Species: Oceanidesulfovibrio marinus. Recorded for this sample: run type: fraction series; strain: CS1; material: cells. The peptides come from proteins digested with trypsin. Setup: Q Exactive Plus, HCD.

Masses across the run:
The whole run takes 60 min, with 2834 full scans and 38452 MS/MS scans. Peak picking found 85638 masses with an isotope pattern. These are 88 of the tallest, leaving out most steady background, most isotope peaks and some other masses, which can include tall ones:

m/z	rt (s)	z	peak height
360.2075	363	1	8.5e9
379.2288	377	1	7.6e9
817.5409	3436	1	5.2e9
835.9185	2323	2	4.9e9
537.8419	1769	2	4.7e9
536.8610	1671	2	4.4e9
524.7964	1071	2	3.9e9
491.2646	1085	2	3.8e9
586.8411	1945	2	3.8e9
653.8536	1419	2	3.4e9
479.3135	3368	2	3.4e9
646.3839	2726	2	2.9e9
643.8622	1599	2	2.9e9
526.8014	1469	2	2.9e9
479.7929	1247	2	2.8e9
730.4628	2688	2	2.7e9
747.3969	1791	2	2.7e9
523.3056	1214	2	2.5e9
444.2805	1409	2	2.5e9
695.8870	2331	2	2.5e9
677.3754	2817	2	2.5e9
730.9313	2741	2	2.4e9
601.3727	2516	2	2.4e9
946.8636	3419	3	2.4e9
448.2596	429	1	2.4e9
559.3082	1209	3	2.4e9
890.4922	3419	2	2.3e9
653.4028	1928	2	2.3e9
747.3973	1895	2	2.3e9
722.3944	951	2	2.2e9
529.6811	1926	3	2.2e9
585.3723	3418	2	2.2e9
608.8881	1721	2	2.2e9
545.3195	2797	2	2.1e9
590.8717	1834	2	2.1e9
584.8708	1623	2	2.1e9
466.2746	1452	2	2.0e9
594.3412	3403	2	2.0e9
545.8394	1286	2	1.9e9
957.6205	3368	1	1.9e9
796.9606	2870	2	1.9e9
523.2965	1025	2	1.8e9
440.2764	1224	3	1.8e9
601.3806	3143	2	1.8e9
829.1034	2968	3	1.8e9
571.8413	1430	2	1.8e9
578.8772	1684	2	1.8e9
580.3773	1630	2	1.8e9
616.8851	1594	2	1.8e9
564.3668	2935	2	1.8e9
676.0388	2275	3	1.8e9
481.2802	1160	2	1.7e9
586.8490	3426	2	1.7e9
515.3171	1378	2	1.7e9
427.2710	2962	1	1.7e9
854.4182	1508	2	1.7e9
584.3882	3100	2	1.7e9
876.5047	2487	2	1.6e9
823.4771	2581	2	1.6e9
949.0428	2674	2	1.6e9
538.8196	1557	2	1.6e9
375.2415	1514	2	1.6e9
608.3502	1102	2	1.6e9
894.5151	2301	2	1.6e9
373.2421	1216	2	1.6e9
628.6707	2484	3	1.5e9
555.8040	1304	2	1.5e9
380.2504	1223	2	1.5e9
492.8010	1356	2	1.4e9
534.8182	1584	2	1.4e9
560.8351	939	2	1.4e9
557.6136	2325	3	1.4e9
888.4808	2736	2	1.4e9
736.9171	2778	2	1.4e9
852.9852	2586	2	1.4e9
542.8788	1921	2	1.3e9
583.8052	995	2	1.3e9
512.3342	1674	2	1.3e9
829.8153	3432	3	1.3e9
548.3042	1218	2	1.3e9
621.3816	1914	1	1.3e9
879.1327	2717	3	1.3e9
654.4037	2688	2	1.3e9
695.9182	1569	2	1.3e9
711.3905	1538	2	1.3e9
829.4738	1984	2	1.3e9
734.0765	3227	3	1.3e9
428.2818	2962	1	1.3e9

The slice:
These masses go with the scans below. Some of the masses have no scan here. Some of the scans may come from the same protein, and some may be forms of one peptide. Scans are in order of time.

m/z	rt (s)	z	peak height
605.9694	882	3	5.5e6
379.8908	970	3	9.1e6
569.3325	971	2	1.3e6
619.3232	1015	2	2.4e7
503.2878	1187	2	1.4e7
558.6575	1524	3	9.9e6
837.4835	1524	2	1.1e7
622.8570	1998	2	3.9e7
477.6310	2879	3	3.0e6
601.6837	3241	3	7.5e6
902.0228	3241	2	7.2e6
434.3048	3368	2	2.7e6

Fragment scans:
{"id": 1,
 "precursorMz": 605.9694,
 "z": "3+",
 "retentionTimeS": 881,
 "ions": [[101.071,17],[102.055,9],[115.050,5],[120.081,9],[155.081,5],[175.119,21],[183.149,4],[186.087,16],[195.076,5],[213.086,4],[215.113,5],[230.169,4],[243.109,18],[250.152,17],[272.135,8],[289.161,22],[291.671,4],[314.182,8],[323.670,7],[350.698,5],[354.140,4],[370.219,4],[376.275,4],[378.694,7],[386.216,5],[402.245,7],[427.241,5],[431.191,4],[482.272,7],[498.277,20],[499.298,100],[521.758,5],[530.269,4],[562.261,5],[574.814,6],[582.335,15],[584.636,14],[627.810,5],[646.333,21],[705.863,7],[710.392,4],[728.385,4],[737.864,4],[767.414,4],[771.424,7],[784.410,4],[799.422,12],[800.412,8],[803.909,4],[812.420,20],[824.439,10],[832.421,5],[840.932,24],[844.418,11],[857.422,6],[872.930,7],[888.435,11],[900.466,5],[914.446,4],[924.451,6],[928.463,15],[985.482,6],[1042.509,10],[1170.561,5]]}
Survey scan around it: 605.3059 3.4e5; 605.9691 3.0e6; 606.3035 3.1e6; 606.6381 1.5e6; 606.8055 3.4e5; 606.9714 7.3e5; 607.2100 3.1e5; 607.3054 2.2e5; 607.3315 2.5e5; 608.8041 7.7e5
Peak identities:
| m/z | ion |
|---|---|
| 175.119 | y1 +R |
| 289.161 | y2 +N |
| 402.245 | y3 +L |
| 499.298 | y4 +P |
| 250.152 | y4++ |
| 646.333 | y5 +M[+15.9949] |
| 323.670 | y5++ |
| 888.435 | y8 +GGQ |
| 737.864 | y13++ |
| 844.418 | y16++ +GGV |
| 872.930 | y17++ +G |
| 186.087 | b3 +AGG |
| 243.109 | b4 +G |
| 498.277 | b6 +VR |
| 799.422 | b9 +PGF |
| 928.463 | b10 +E |
| 985.482 | b11 +G |
| 1042.509 | b12 +G |
| 521.758 | b12++ |
| 1170.561 | b13 +Q |
| 272.135 | y2-NH3 |
| 482.272 | y4-NH3 |
| 582.335 | y5-CH4SO |
| 291.671 | y5-CH4SO++ |
| 710.392 | y6-CH4SO |
| 767.414 | y7-CH4SO |
| 824.439 | y8-CH4SO |
| 705.863 | y13-CH4SO++ |
| 812.420 | y16-CH4SO++ |
| 840.932 | y17-CH4SO++ |
| 101.071 | a2 |
| 215.113 | a4 |
| 771.424 | a9 |
| 900.466 | a10 |
| 584.636 | precursor-CH4SO+++ |
| 115.050 | internal GG |
| 155.081 | internal PG |
| 370.219 | internal GGVR |
| 431.191 | internal PGFE |
| 102.055 | imm E |
| 120.081 | imm F |
Peptide matches:
1) AGGGVRPGFEGGQM[+15.9949]PLNR (high)
Protein: Large ribosomal subunit protein uL15 (rplO, A0A6P1ZGD1)

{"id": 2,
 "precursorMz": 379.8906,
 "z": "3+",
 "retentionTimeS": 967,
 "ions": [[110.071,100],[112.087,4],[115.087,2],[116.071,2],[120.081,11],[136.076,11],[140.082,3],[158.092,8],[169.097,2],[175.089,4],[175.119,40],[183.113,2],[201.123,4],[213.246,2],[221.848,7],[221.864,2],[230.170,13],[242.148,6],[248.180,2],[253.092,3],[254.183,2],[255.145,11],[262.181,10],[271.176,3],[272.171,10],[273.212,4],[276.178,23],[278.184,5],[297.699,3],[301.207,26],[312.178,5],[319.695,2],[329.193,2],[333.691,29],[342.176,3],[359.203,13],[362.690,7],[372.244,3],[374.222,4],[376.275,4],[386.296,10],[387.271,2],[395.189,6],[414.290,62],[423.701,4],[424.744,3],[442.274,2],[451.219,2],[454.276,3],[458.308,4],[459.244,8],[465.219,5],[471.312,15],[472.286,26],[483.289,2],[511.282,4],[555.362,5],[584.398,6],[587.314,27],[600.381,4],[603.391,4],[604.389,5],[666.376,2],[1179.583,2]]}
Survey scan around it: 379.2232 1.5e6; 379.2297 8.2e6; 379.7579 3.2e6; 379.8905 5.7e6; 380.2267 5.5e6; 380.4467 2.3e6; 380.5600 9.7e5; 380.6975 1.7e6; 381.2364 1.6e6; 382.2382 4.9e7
Peak identities:
| m/z | ion |
|---|---|
| 175.119 | y1 +R |
| 272.171 | y2 +P |
| 359.203 | y3 +S |
| 472.286 | y4 +L |
| 587.314 | y5 +D |
| 362.690 | y6++ +H |
| 301.207 | b1 +[+229.1629]-A |
| 414.290 | b2 +I |
| 276.178 | b3++ +H |
| 666.376 | b4 +D |
| 333.691 | b4++ |
| 158.092 | y1-NH3 |
| 255.145 | y2-NH3 |
| 342.176 | y3-NH3 |
| 454.276 | y4-H2O |
| 424.744 | b6-H2O++ |
| 273.212 | a1 |
| 386.296 | a2 |
| 183.113 | internal LS-H2O |
| 201.123 | internal LS |
| 253.092 | internal HD |
| 110.071 | imm H |
| 112.087 | imm R-NH3 |
| 230.170 | cleaved tag |
Peptide matches:
1) [+229.1629]-AIHDLSPR (high)
Protein: Sigma-54-dependent Fis family transcriptional regulator (DQK91_17845, A0A6P1ZCE1)

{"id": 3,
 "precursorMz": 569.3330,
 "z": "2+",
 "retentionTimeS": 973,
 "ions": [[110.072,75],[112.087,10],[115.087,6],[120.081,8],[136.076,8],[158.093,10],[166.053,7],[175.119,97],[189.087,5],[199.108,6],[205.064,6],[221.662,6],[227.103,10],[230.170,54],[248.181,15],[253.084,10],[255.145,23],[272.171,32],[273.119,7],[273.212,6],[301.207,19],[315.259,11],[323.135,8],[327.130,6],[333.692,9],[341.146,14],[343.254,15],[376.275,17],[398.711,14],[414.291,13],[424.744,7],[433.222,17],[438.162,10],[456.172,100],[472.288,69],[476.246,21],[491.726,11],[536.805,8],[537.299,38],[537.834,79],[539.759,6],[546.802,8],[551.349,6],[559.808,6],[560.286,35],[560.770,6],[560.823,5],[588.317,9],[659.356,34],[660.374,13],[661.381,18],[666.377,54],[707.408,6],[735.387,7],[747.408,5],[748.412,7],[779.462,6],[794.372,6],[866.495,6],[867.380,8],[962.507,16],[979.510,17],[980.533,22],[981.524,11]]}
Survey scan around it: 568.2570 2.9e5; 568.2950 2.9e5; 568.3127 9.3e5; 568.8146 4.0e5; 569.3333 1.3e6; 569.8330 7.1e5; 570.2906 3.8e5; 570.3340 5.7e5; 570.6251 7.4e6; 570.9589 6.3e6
Same neutral mass as scan 2, at another charge and at about the same time. Recurring here: that scan's b1, b2, b4, b4++, y1, y2 and y4.
Peak identities:
| m/z | ion |
|---|---|
| 175.119 | y1 +R |
| 272.171 | y2 +P |
| 472.288 | y4 +LS |
| 301.207 | b1 +[+229.1629]-A |
| 414.291 | b2 +I |
| 551.349 | b3 +H |
| 666.377 | b4 +D |
| 333.692 | b4++ |
| 779.462 | b5 +L |
| 866.495 | b6 +S |
| 158.093 | y1-NH3 |
| 255.145 | y2-NH3 |
| 424.744 | b6-H2O++ |
| 273.212 | a1 |
| 560.823 | precursor-NH3++ |
| 110.072 | imm H |
| 112.087 | imm R-NH3 |
| 230.170 | cleaved tag |
Peptide matches:
1) [+229.1629]-AIHDLSPR (high)
Protein: Sigma-54-dependent Fis family transcriptional regulator (DQK91_17845, A0A6P1ZCE1)

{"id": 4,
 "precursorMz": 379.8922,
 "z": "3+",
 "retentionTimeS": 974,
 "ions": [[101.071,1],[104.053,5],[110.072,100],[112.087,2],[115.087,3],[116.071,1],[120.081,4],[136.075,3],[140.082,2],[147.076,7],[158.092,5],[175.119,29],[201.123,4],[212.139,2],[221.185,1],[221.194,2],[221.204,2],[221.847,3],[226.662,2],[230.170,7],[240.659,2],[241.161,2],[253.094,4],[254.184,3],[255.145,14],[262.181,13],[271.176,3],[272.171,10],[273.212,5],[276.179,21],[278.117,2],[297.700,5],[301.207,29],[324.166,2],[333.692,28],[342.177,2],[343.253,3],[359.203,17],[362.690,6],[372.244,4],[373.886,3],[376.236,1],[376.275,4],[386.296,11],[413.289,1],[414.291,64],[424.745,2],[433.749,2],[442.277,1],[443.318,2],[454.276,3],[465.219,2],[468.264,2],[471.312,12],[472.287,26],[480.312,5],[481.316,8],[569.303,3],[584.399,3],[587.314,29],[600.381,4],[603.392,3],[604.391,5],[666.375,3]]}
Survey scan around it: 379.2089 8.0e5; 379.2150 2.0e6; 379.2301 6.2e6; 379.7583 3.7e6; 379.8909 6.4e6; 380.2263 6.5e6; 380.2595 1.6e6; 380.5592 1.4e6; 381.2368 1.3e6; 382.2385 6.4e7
Same neutral mass as scan 3, at another charge and at about the same time. Recurring here: scan 3's b1, b2, b4, b4++, y1, y2 and y4.
Peak identities:
| m/z | ion |
|---|---|
| 175.119 | y1 +R |
| 272.171 | y2 +P |
| 359.203 | y3 +S |
| 472.287 | y4 +L |
| 587.314 | y5 +D |
| 362.690 | y6++ +H |
| 301.207 | b1 +[+229.1629]-A |
| 414.291 | b2 +I |
| 276.179 | b3++ +H |
| 666.375 | b4 +D |
| 333.692 | b4++ |
| 433.749 | b6++ +LS |
| 158.092 | y1-NH3 |
| 255.145 | y2-NH3 |
| 342.177 | y3-NH3 |
| 454.276 | y4-H2O |
| 569.303 | y5-H2O |
| 424.745 | b6-H2O++ |
| 273.212 | a1 |
| 386.296 | a2 |
| 373.886 | precursor-H2O+++ |
| 201.123 | internal LS |
| 253.094 | internal HD |
| 110.072 | imm H |
| 112.087 | imm R-NH3 |
| 230.170 | cleaved tag |
Peptide matches:
1) [+229.1629]-AIHDLSPR (high)
Protein: Sigma-54-dependent Fis family transcriptional regulator (DQK91_17845, A0A6P1ZCE1)

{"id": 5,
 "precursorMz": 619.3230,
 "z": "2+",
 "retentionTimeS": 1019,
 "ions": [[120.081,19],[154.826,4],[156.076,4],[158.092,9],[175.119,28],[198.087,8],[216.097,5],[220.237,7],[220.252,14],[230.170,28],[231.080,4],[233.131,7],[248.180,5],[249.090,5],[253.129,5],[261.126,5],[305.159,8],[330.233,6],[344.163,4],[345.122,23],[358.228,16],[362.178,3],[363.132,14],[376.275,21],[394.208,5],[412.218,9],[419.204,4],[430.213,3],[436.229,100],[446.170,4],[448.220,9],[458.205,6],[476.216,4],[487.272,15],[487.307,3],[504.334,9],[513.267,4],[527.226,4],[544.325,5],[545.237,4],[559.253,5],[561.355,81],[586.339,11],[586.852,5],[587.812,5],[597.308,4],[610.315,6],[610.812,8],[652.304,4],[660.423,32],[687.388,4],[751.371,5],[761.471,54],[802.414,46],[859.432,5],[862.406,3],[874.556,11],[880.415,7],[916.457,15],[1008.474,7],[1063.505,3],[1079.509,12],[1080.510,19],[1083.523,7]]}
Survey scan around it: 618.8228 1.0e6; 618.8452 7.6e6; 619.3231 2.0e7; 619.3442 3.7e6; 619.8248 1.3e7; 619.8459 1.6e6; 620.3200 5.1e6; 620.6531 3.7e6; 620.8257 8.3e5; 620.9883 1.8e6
Peak identities:
| m/z | ion |
|---|---|
| 175.119 | y1 +R |
| 436.229 | y4 +GGF |
| 652.304 | y6 +TD |
| 751.371 | y7 +V |
| 880.415 | y8 +E |
| 358.228 | b1 +[+229.1629]-Q |
| 487.272 | b2 +E |
| 586.339 | b3 +V |
| 687.388 | b4 +T |
| 802.414 | b5 +D |
| 859.432 | b6 +G |
| 916.457 | b7 +G |
| 158.092 | y1-NH3 |
| 305.159 | y2-NH3 |
| 362.178 | y3-NH3 |
| 419.204 | y4-NH3 |
| 862.406 | y8-H2O |
| 330.233 | a1 |
| 610.315 | precursor-H2O++ |
| 610.812 | precursor-NH3++ |
| 120.081 | imm F |
| 230.170 | cleaved tag |
Peptide matches:
1) [+229.1629]-QEVTDGGFR (high)
Protein: Sigma-54-dependent Fis family transcriptional regulator (DQK91_17845, A0A6P1ZCE1)

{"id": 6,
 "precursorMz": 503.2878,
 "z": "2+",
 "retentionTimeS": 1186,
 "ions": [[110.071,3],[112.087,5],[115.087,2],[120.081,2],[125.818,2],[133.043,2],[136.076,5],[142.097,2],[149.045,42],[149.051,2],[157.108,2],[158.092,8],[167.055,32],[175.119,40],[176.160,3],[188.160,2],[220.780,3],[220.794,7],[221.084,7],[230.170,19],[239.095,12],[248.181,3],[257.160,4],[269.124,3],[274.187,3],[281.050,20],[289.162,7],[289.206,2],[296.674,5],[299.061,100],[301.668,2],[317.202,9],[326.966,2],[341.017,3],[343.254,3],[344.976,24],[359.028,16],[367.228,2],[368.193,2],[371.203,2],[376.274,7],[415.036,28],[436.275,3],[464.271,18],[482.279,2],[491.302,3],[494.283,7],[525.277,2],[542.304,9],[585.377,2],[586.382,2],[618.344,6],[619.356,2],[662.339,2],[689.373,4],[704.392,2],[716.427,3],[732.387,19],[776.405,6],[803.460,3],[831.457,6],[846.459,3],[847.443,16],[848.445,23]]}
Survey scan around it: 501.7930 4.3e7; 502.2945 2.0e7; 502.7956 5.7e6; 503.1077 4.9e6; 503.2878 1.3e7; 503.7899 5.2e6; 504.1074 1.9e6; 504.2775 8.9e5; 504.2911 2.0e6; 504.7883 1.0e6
Peak identities:
| m/z | ion |
|---|---|
| 175.119 | y1 +R |
| 274.187 | y2 +V |
| 542.304 | y5 +PGN |
| 689.373 | y6 +F |
| 317.202 | b1 +[+229.1629]-S |
| 464.271 | b2 +F |
| 618.344 | b4 +PG |
| 732.387 | b5 +N |
| 831.457 | b6 +V |
| 157.108 | y1-H2O |
| 158.092 | y1-NH3 |
| 257.160 | y2-NH3 |
| 371.203 | y3-NH3 |
| 525.277 | y5-NH3 |
| 289.206 | a1 |
| 436.275 | a2 |
| 704.392 | a5 |
| 803.460 | a6 |
| 494.283 | precursor-H2O++ |
| 269.124 | internal PGN |
| 368.193 | internal PGNV |
| 112.087 | imm R-NH3 |
| 120.081 | imm F |
| 230.170 | cleaved tag |
Peptide matches:
1) [+229.1629]-SFPGNVR (fairly high)
Protein: Sigma-54-dependent Fis family transcriptional regulator (DQK91_17845, A0A6P1ZCE1)

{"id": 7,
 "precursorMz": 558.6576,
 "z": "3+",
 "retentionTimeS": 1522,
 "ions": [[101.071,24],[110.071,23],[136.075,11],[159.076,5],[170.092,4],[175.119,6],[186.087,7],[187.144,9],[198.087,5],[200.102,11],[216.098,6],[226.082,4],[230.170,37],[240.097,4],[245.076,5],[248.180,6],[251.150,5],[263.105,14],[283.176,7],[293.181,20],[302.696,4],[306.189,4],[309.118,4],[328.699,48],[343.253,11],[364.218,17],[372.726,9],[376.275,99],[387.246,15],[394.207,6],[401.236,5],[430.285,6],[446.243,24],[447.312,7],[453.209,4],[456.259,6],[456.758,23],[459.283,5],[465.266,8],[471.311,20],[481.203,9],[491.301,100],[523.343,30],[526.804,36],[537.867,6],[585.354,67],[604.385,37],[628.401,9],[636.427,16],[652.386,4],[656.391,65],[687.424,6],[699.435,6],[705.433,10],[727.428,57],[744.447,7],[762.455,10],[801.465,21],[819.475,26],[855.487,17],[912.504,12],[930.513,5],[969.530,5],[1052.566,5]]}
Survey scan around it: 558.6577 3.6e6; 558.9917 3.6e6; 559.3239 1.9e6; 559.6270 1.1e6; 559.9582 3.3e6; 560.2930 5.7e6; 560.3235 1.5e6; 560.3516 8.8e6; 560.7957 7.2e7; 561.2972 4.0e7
Peak identities:
| m/z | ion |
|---|---|
| 376.275 | y1 +K[+229.1629] |
| 491.301 | y2 +D |
| 604.385 | y3 +L |
| 302.696 | y3++ |
| 705.433 | y4 +T |
| 762.455 | y5 +G |
| 819.475 | y6 +G |
| 343.253 | b1 +[+229.1629]-L |
| 471.311 | b2 +Q |
| 585.354 | b3 +N |
| 656.391 | b4 +A |
| 727.428 | b5 +A |
| 855.487 | b6 +Q |
| 912.504 | b7 +G |
| 969.530 | b8 +G |
| 687.424 | y4-H2O |
| 744.447 | y5-H2O |
| 372.726 | y5-H2O++ |
| 801.465 | y6-H2O |
| 401.236 | y6-H2O++ |
| 930.513 | y7-NH3 |
| 465.266 | y7-H2O++ |
| 1052.566 | b9-H2O |
| 628.401 | a4 |
| 699.435 | a5 |
| 159.076 | internal GT |
| 186.087 | internal NA |
| 198.087 | internal GGT-H2O |
| 200.102 | internal AQ |
| 216.098 | internal GGT |
| 101.071 | imm Q |
| 230.170 | cleaved tag |
Peptide matches:
1) [+229.1629]-LQNAAQGGTLDK[+229.1629] (high)
Protein: Uncharacterized protein (E8L03_08200, A0ABX6NE75)

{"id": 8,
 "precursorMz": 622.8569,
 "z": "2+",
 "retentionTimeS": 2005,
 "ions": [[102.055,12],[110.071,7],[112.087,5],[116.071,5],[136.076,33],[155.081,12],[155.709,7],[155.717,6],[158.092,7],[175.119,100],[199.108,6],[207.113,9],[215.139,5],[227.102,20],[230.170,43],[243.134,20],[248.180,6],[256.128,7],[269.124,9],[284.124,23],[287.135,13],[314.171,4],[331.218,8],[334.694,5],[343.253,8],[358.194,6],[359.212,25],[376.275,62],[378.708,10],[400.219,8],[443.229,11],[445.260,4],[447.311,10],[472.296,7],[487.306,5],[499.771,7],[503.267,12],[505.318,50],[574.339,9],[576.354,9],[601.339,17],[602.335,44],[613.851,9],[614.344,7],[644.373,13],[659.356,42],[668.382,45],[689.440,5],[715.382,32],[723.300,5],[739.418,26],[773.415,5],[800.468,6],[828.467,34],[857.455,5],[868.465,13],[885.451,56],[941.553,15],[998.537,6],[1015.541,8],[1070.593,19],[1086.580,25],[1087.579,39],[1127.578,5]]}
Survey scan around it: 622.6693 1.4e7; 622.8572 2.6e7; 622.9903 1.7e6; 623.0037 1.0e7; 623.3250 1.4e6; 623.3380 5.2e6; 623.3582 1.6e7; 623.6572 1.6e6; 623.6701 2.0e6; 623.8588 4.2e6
Peak identities:
| m/z | ion |
|---|---|
| 175.119 | y1 +R |
| 644.373 | y5 |
| 773.415 | y6 +E |
| 359.212 | b1 +[+229.1629]-E |
| 472.296 | b2 +L |
| 601.339 | b3 +E |
| 715.382 | b4 +N |
| 828.467 | b5 +I |
| 941.553 | b6 +I |
| 1070.593 | b7 +E |
| 158.092 | y1-NH3 |
| 287.135 | y2-NH3 |
| 400.219 | y3-NH3 |
| 331.218 | a1 |
| 800.468 | a5 |
| 613.851 | precursor-H2O++ |
| 614.344 | precursor-NH3++ |
| 102.055 | imm E |
| 112.087 | imm R-NH3 |
| 230.170 | cleaved tag |
Peptide matches:
1) [+229.1629]-ELENIIER (high)
Protein: Sigma-54-dependent Fis family transcriptional regulator (DQK91_17845, A0A6P1ZCE1)
Looks chimeric with: [+229.1629]-ESGVGPELEAYEK[+229.1629], charge 3, m/z 622.67; its peaks: y1 376.275, b3 503.267, y2 505.318, b4 602.335, b5 659.356, y3 668.382, y4 739.418, y5 868.465, b7 885.451, b8 998.537, b9 1127.578

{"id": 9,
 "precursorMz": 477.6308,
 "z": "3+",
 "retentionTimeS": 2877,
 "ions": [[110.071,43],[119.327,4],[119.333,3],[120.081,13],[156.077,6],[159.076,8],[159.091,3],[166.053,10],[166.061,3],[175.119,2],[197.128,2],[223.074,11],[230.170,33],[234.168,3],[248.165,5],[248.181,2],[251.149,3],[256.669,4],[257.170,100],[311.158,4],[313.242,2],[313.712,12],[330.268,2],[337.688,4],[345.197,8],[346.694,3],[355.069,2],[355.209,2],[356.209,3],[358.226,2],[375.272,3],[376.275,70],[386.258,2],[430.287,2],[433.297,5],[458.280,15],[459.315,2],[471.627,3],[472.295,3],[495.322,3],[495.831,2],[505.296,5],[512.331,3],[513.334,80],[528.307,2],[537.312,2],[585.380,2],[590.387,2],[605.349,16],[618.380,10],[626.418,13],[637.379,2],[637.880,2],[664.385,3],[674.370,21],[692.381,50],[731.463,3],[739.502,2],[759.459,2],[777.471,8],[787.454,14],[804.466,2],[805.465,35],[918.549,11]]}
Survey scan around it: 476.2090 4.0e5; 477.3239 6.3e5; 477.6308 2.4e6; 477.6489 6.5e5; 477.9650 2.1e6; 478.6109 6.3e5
Peak identities:
| m/z | ion |
|---|---|
| 376.275 | y1 +K[+229.1629] |
| 513.334 | y2 +H |
| 257.170 | y2++ |
| 626.418 | y3 +I |
| 313.712 | y3++ |
| 739.502 | y4 +L |
| 345.197 | b1 +[+229.1629]-D |
| 458.280 | b2 +I |
| 605.349 | b3 +F |
| 692.381 | b4 +S |
| 805.465 | b5 +L |
| 918.549 | b6 +I |
| 528.307 | b7++ +H |
| 495.322 | y2-H2O |
| 674.370 | b4-H2O |
| 787.454 | b5-H2O |
| 430.287 | a2 |
| 664.385 | a4 |
| 777.471 | a5 |
| 471.627 | precursor-H2O+++ |
| 251.149 | internal IH |
| 110.071 | imm H |
| 120.081 | imm F |
| 230.170 | cleaved tag |
Peptide matches:
1) [+229.1629]-DIFSLIHK[+229.1629] (high)
Protein: Sigma-54-dependent Fis family transcriptional regulator (DQK91_17845, A0A6P1ZCE1)

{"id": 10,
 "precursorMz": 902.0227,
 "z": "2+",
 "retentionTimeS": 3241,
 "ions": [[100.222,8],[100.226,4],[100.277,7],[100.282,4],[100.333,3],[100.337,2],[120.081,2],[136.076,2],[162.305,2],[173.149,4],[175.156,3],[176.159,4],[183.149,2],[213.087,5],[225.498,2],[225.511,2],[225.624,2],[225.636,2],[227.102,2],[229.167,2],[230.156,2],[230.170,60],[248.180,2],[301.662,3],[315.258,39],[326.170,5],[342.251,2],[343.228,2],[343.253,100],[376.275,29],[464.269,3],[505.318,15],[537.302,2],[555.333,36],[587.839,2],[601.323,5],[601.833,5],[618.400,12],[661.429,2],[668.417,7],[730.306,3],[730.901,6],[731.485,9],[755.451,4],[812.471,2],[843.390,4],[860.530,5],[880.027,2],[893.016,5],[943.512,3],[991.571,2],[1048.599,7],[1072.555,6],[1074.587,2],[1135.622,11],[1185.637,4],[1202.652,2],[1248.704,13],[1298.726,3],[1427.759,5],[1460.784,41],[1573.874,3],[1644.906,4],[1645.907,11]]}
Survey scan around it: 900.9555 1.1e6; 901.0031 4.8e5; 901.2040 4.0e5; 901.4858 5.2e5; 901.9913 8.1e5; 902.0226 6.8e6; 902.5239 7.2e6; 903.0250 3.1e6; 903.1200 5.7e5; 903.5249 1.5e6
Peak identities:
| m/z | ion |
|---|---|
| 376.275 | y1 +K[+229.1629] |
| 505.318 | y2 +E |
| 618.400 | y3 +L |
| 731.485 | y4 +I |
| 860.530 | y5 +E |
| 991.571 | y6 +M |
| 1048.599 | y7 +G |
| 1135.622 | y8 +S |
| 1248.704 | y9 +I |
| 1460.784 | y11 +PD |
| 730.901 | y11++ |
| 343.253 | b1 +[+229.1629]-L |
| 555.333 | b3 +PD |
| 668.417 | b4 +I |
| 755.451 | b5 +S |
| 812.471 | b6 +G |
| 943.512 | b7 +M |
| 1072.555 | b8 +E |
| 1185.637 | b9 +I |
| 1298.726 | b10 +L |
| 1427.759 | b11 +E |
| 315.258 | a1 |
| 893.016 | precursor-H2O++ |
| 213.087 | internal PD |
| 326.170 | internal PDI |
| 230.170 | cleaved tag |
Peptide matches:
1) [+229.1629]-LPDISGMEILEK[+229.1629] (high)
Protein: Sigma-54-dependent Fis family transcriptional regulator (DQK91_17845, A0A6P1ZCE1)

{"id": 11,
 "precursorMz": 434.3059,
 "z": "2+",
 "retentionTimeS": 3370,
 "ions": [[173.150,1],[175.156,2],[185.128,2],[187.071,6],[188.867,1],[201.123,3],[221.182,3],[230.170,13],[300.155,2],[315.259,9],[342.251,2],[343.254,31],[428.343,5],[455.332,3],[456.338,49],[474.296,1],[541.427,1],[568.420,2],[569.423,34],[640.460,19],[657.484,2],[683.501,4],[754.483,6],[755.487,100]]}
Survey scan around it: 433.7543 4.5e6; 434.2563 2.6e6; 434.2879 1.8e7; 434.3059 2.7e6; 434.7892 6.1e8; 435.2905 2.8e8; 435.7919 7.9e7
Peak identities: none made
Peptide matches: unknown

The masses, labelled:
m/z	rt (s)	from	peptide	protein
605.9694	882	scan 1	AGGGVRPGFEGGQM[+15.9949]PLNR	rplO
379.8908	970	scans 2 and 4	[+229.1629]-AIHDLSPR	Sigma-54-dependent Fis family transcriptional regulator (A0A6P1ZCE1)
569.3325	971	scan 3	[+229.1629]-AIHDLSPR	Sigma-54-dependent Fis family transcriptional regulator (A0A6P1ZCE1)
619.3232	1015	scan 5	[+229.1629]-QEVTDGGFR	Sigma-54-dependent Fis family transcriptional regulator (A0A6P1ZCE1)
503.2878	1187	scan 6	[+229.1629]-SFPGNVR	Sigma-54-dependent Fis family transcriptional regulator (A0A6P1ZCE1)
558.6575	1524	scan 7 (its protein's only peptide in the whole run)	[+229.1629]-LQNAAQGGTLDK[+229.1629]	Uncharacterized protein (A0ABX6NE75) (rests on one peptide)
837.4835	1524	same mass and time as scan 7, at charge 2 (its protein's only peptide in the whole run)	[+229.1629]-LQNAAQGGTLDK[+229.1629]	Uncharacterized protein (A0ABX6NE75) (rests on one peptide)
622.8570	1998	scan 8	[+229.1629]-ELENIIER	Sigma-54-dependent Fis family transcriptional regulator (A0A6P1ZCE1)
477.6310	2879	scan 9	[+229.1629]-DIFSLIHK[+229.1629]	Sigma-54-dependent Fis family transcriptional regulator (A0A6P1ZCE1)
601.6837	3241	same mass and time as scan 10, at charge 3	[+229.1629]-LPDISGMEILEK[+229.1629]	Sigma-54-dependent Fis family transcriptional regulator (A0A6P1ZCE1)
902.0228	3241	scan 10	[+229.1629]-LPDISGMEILEK[+229.1629]	Sigma-54-dependent Fis family transcriptional regulator (A0A6P1ZCE1)
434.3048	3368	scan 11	unlabelled	-

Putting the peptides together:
- Scans 2, 3, 4, 5, 6, 8, 9 and 10: 6 peptides of Sigma-54-dependent Fis family transcriptional regulator (DQK91_17845, A0A6P1ZCE1). These scans cover residues 57-68, 153-160, 184-191, 290-298 and 356-370 of its 448 residues.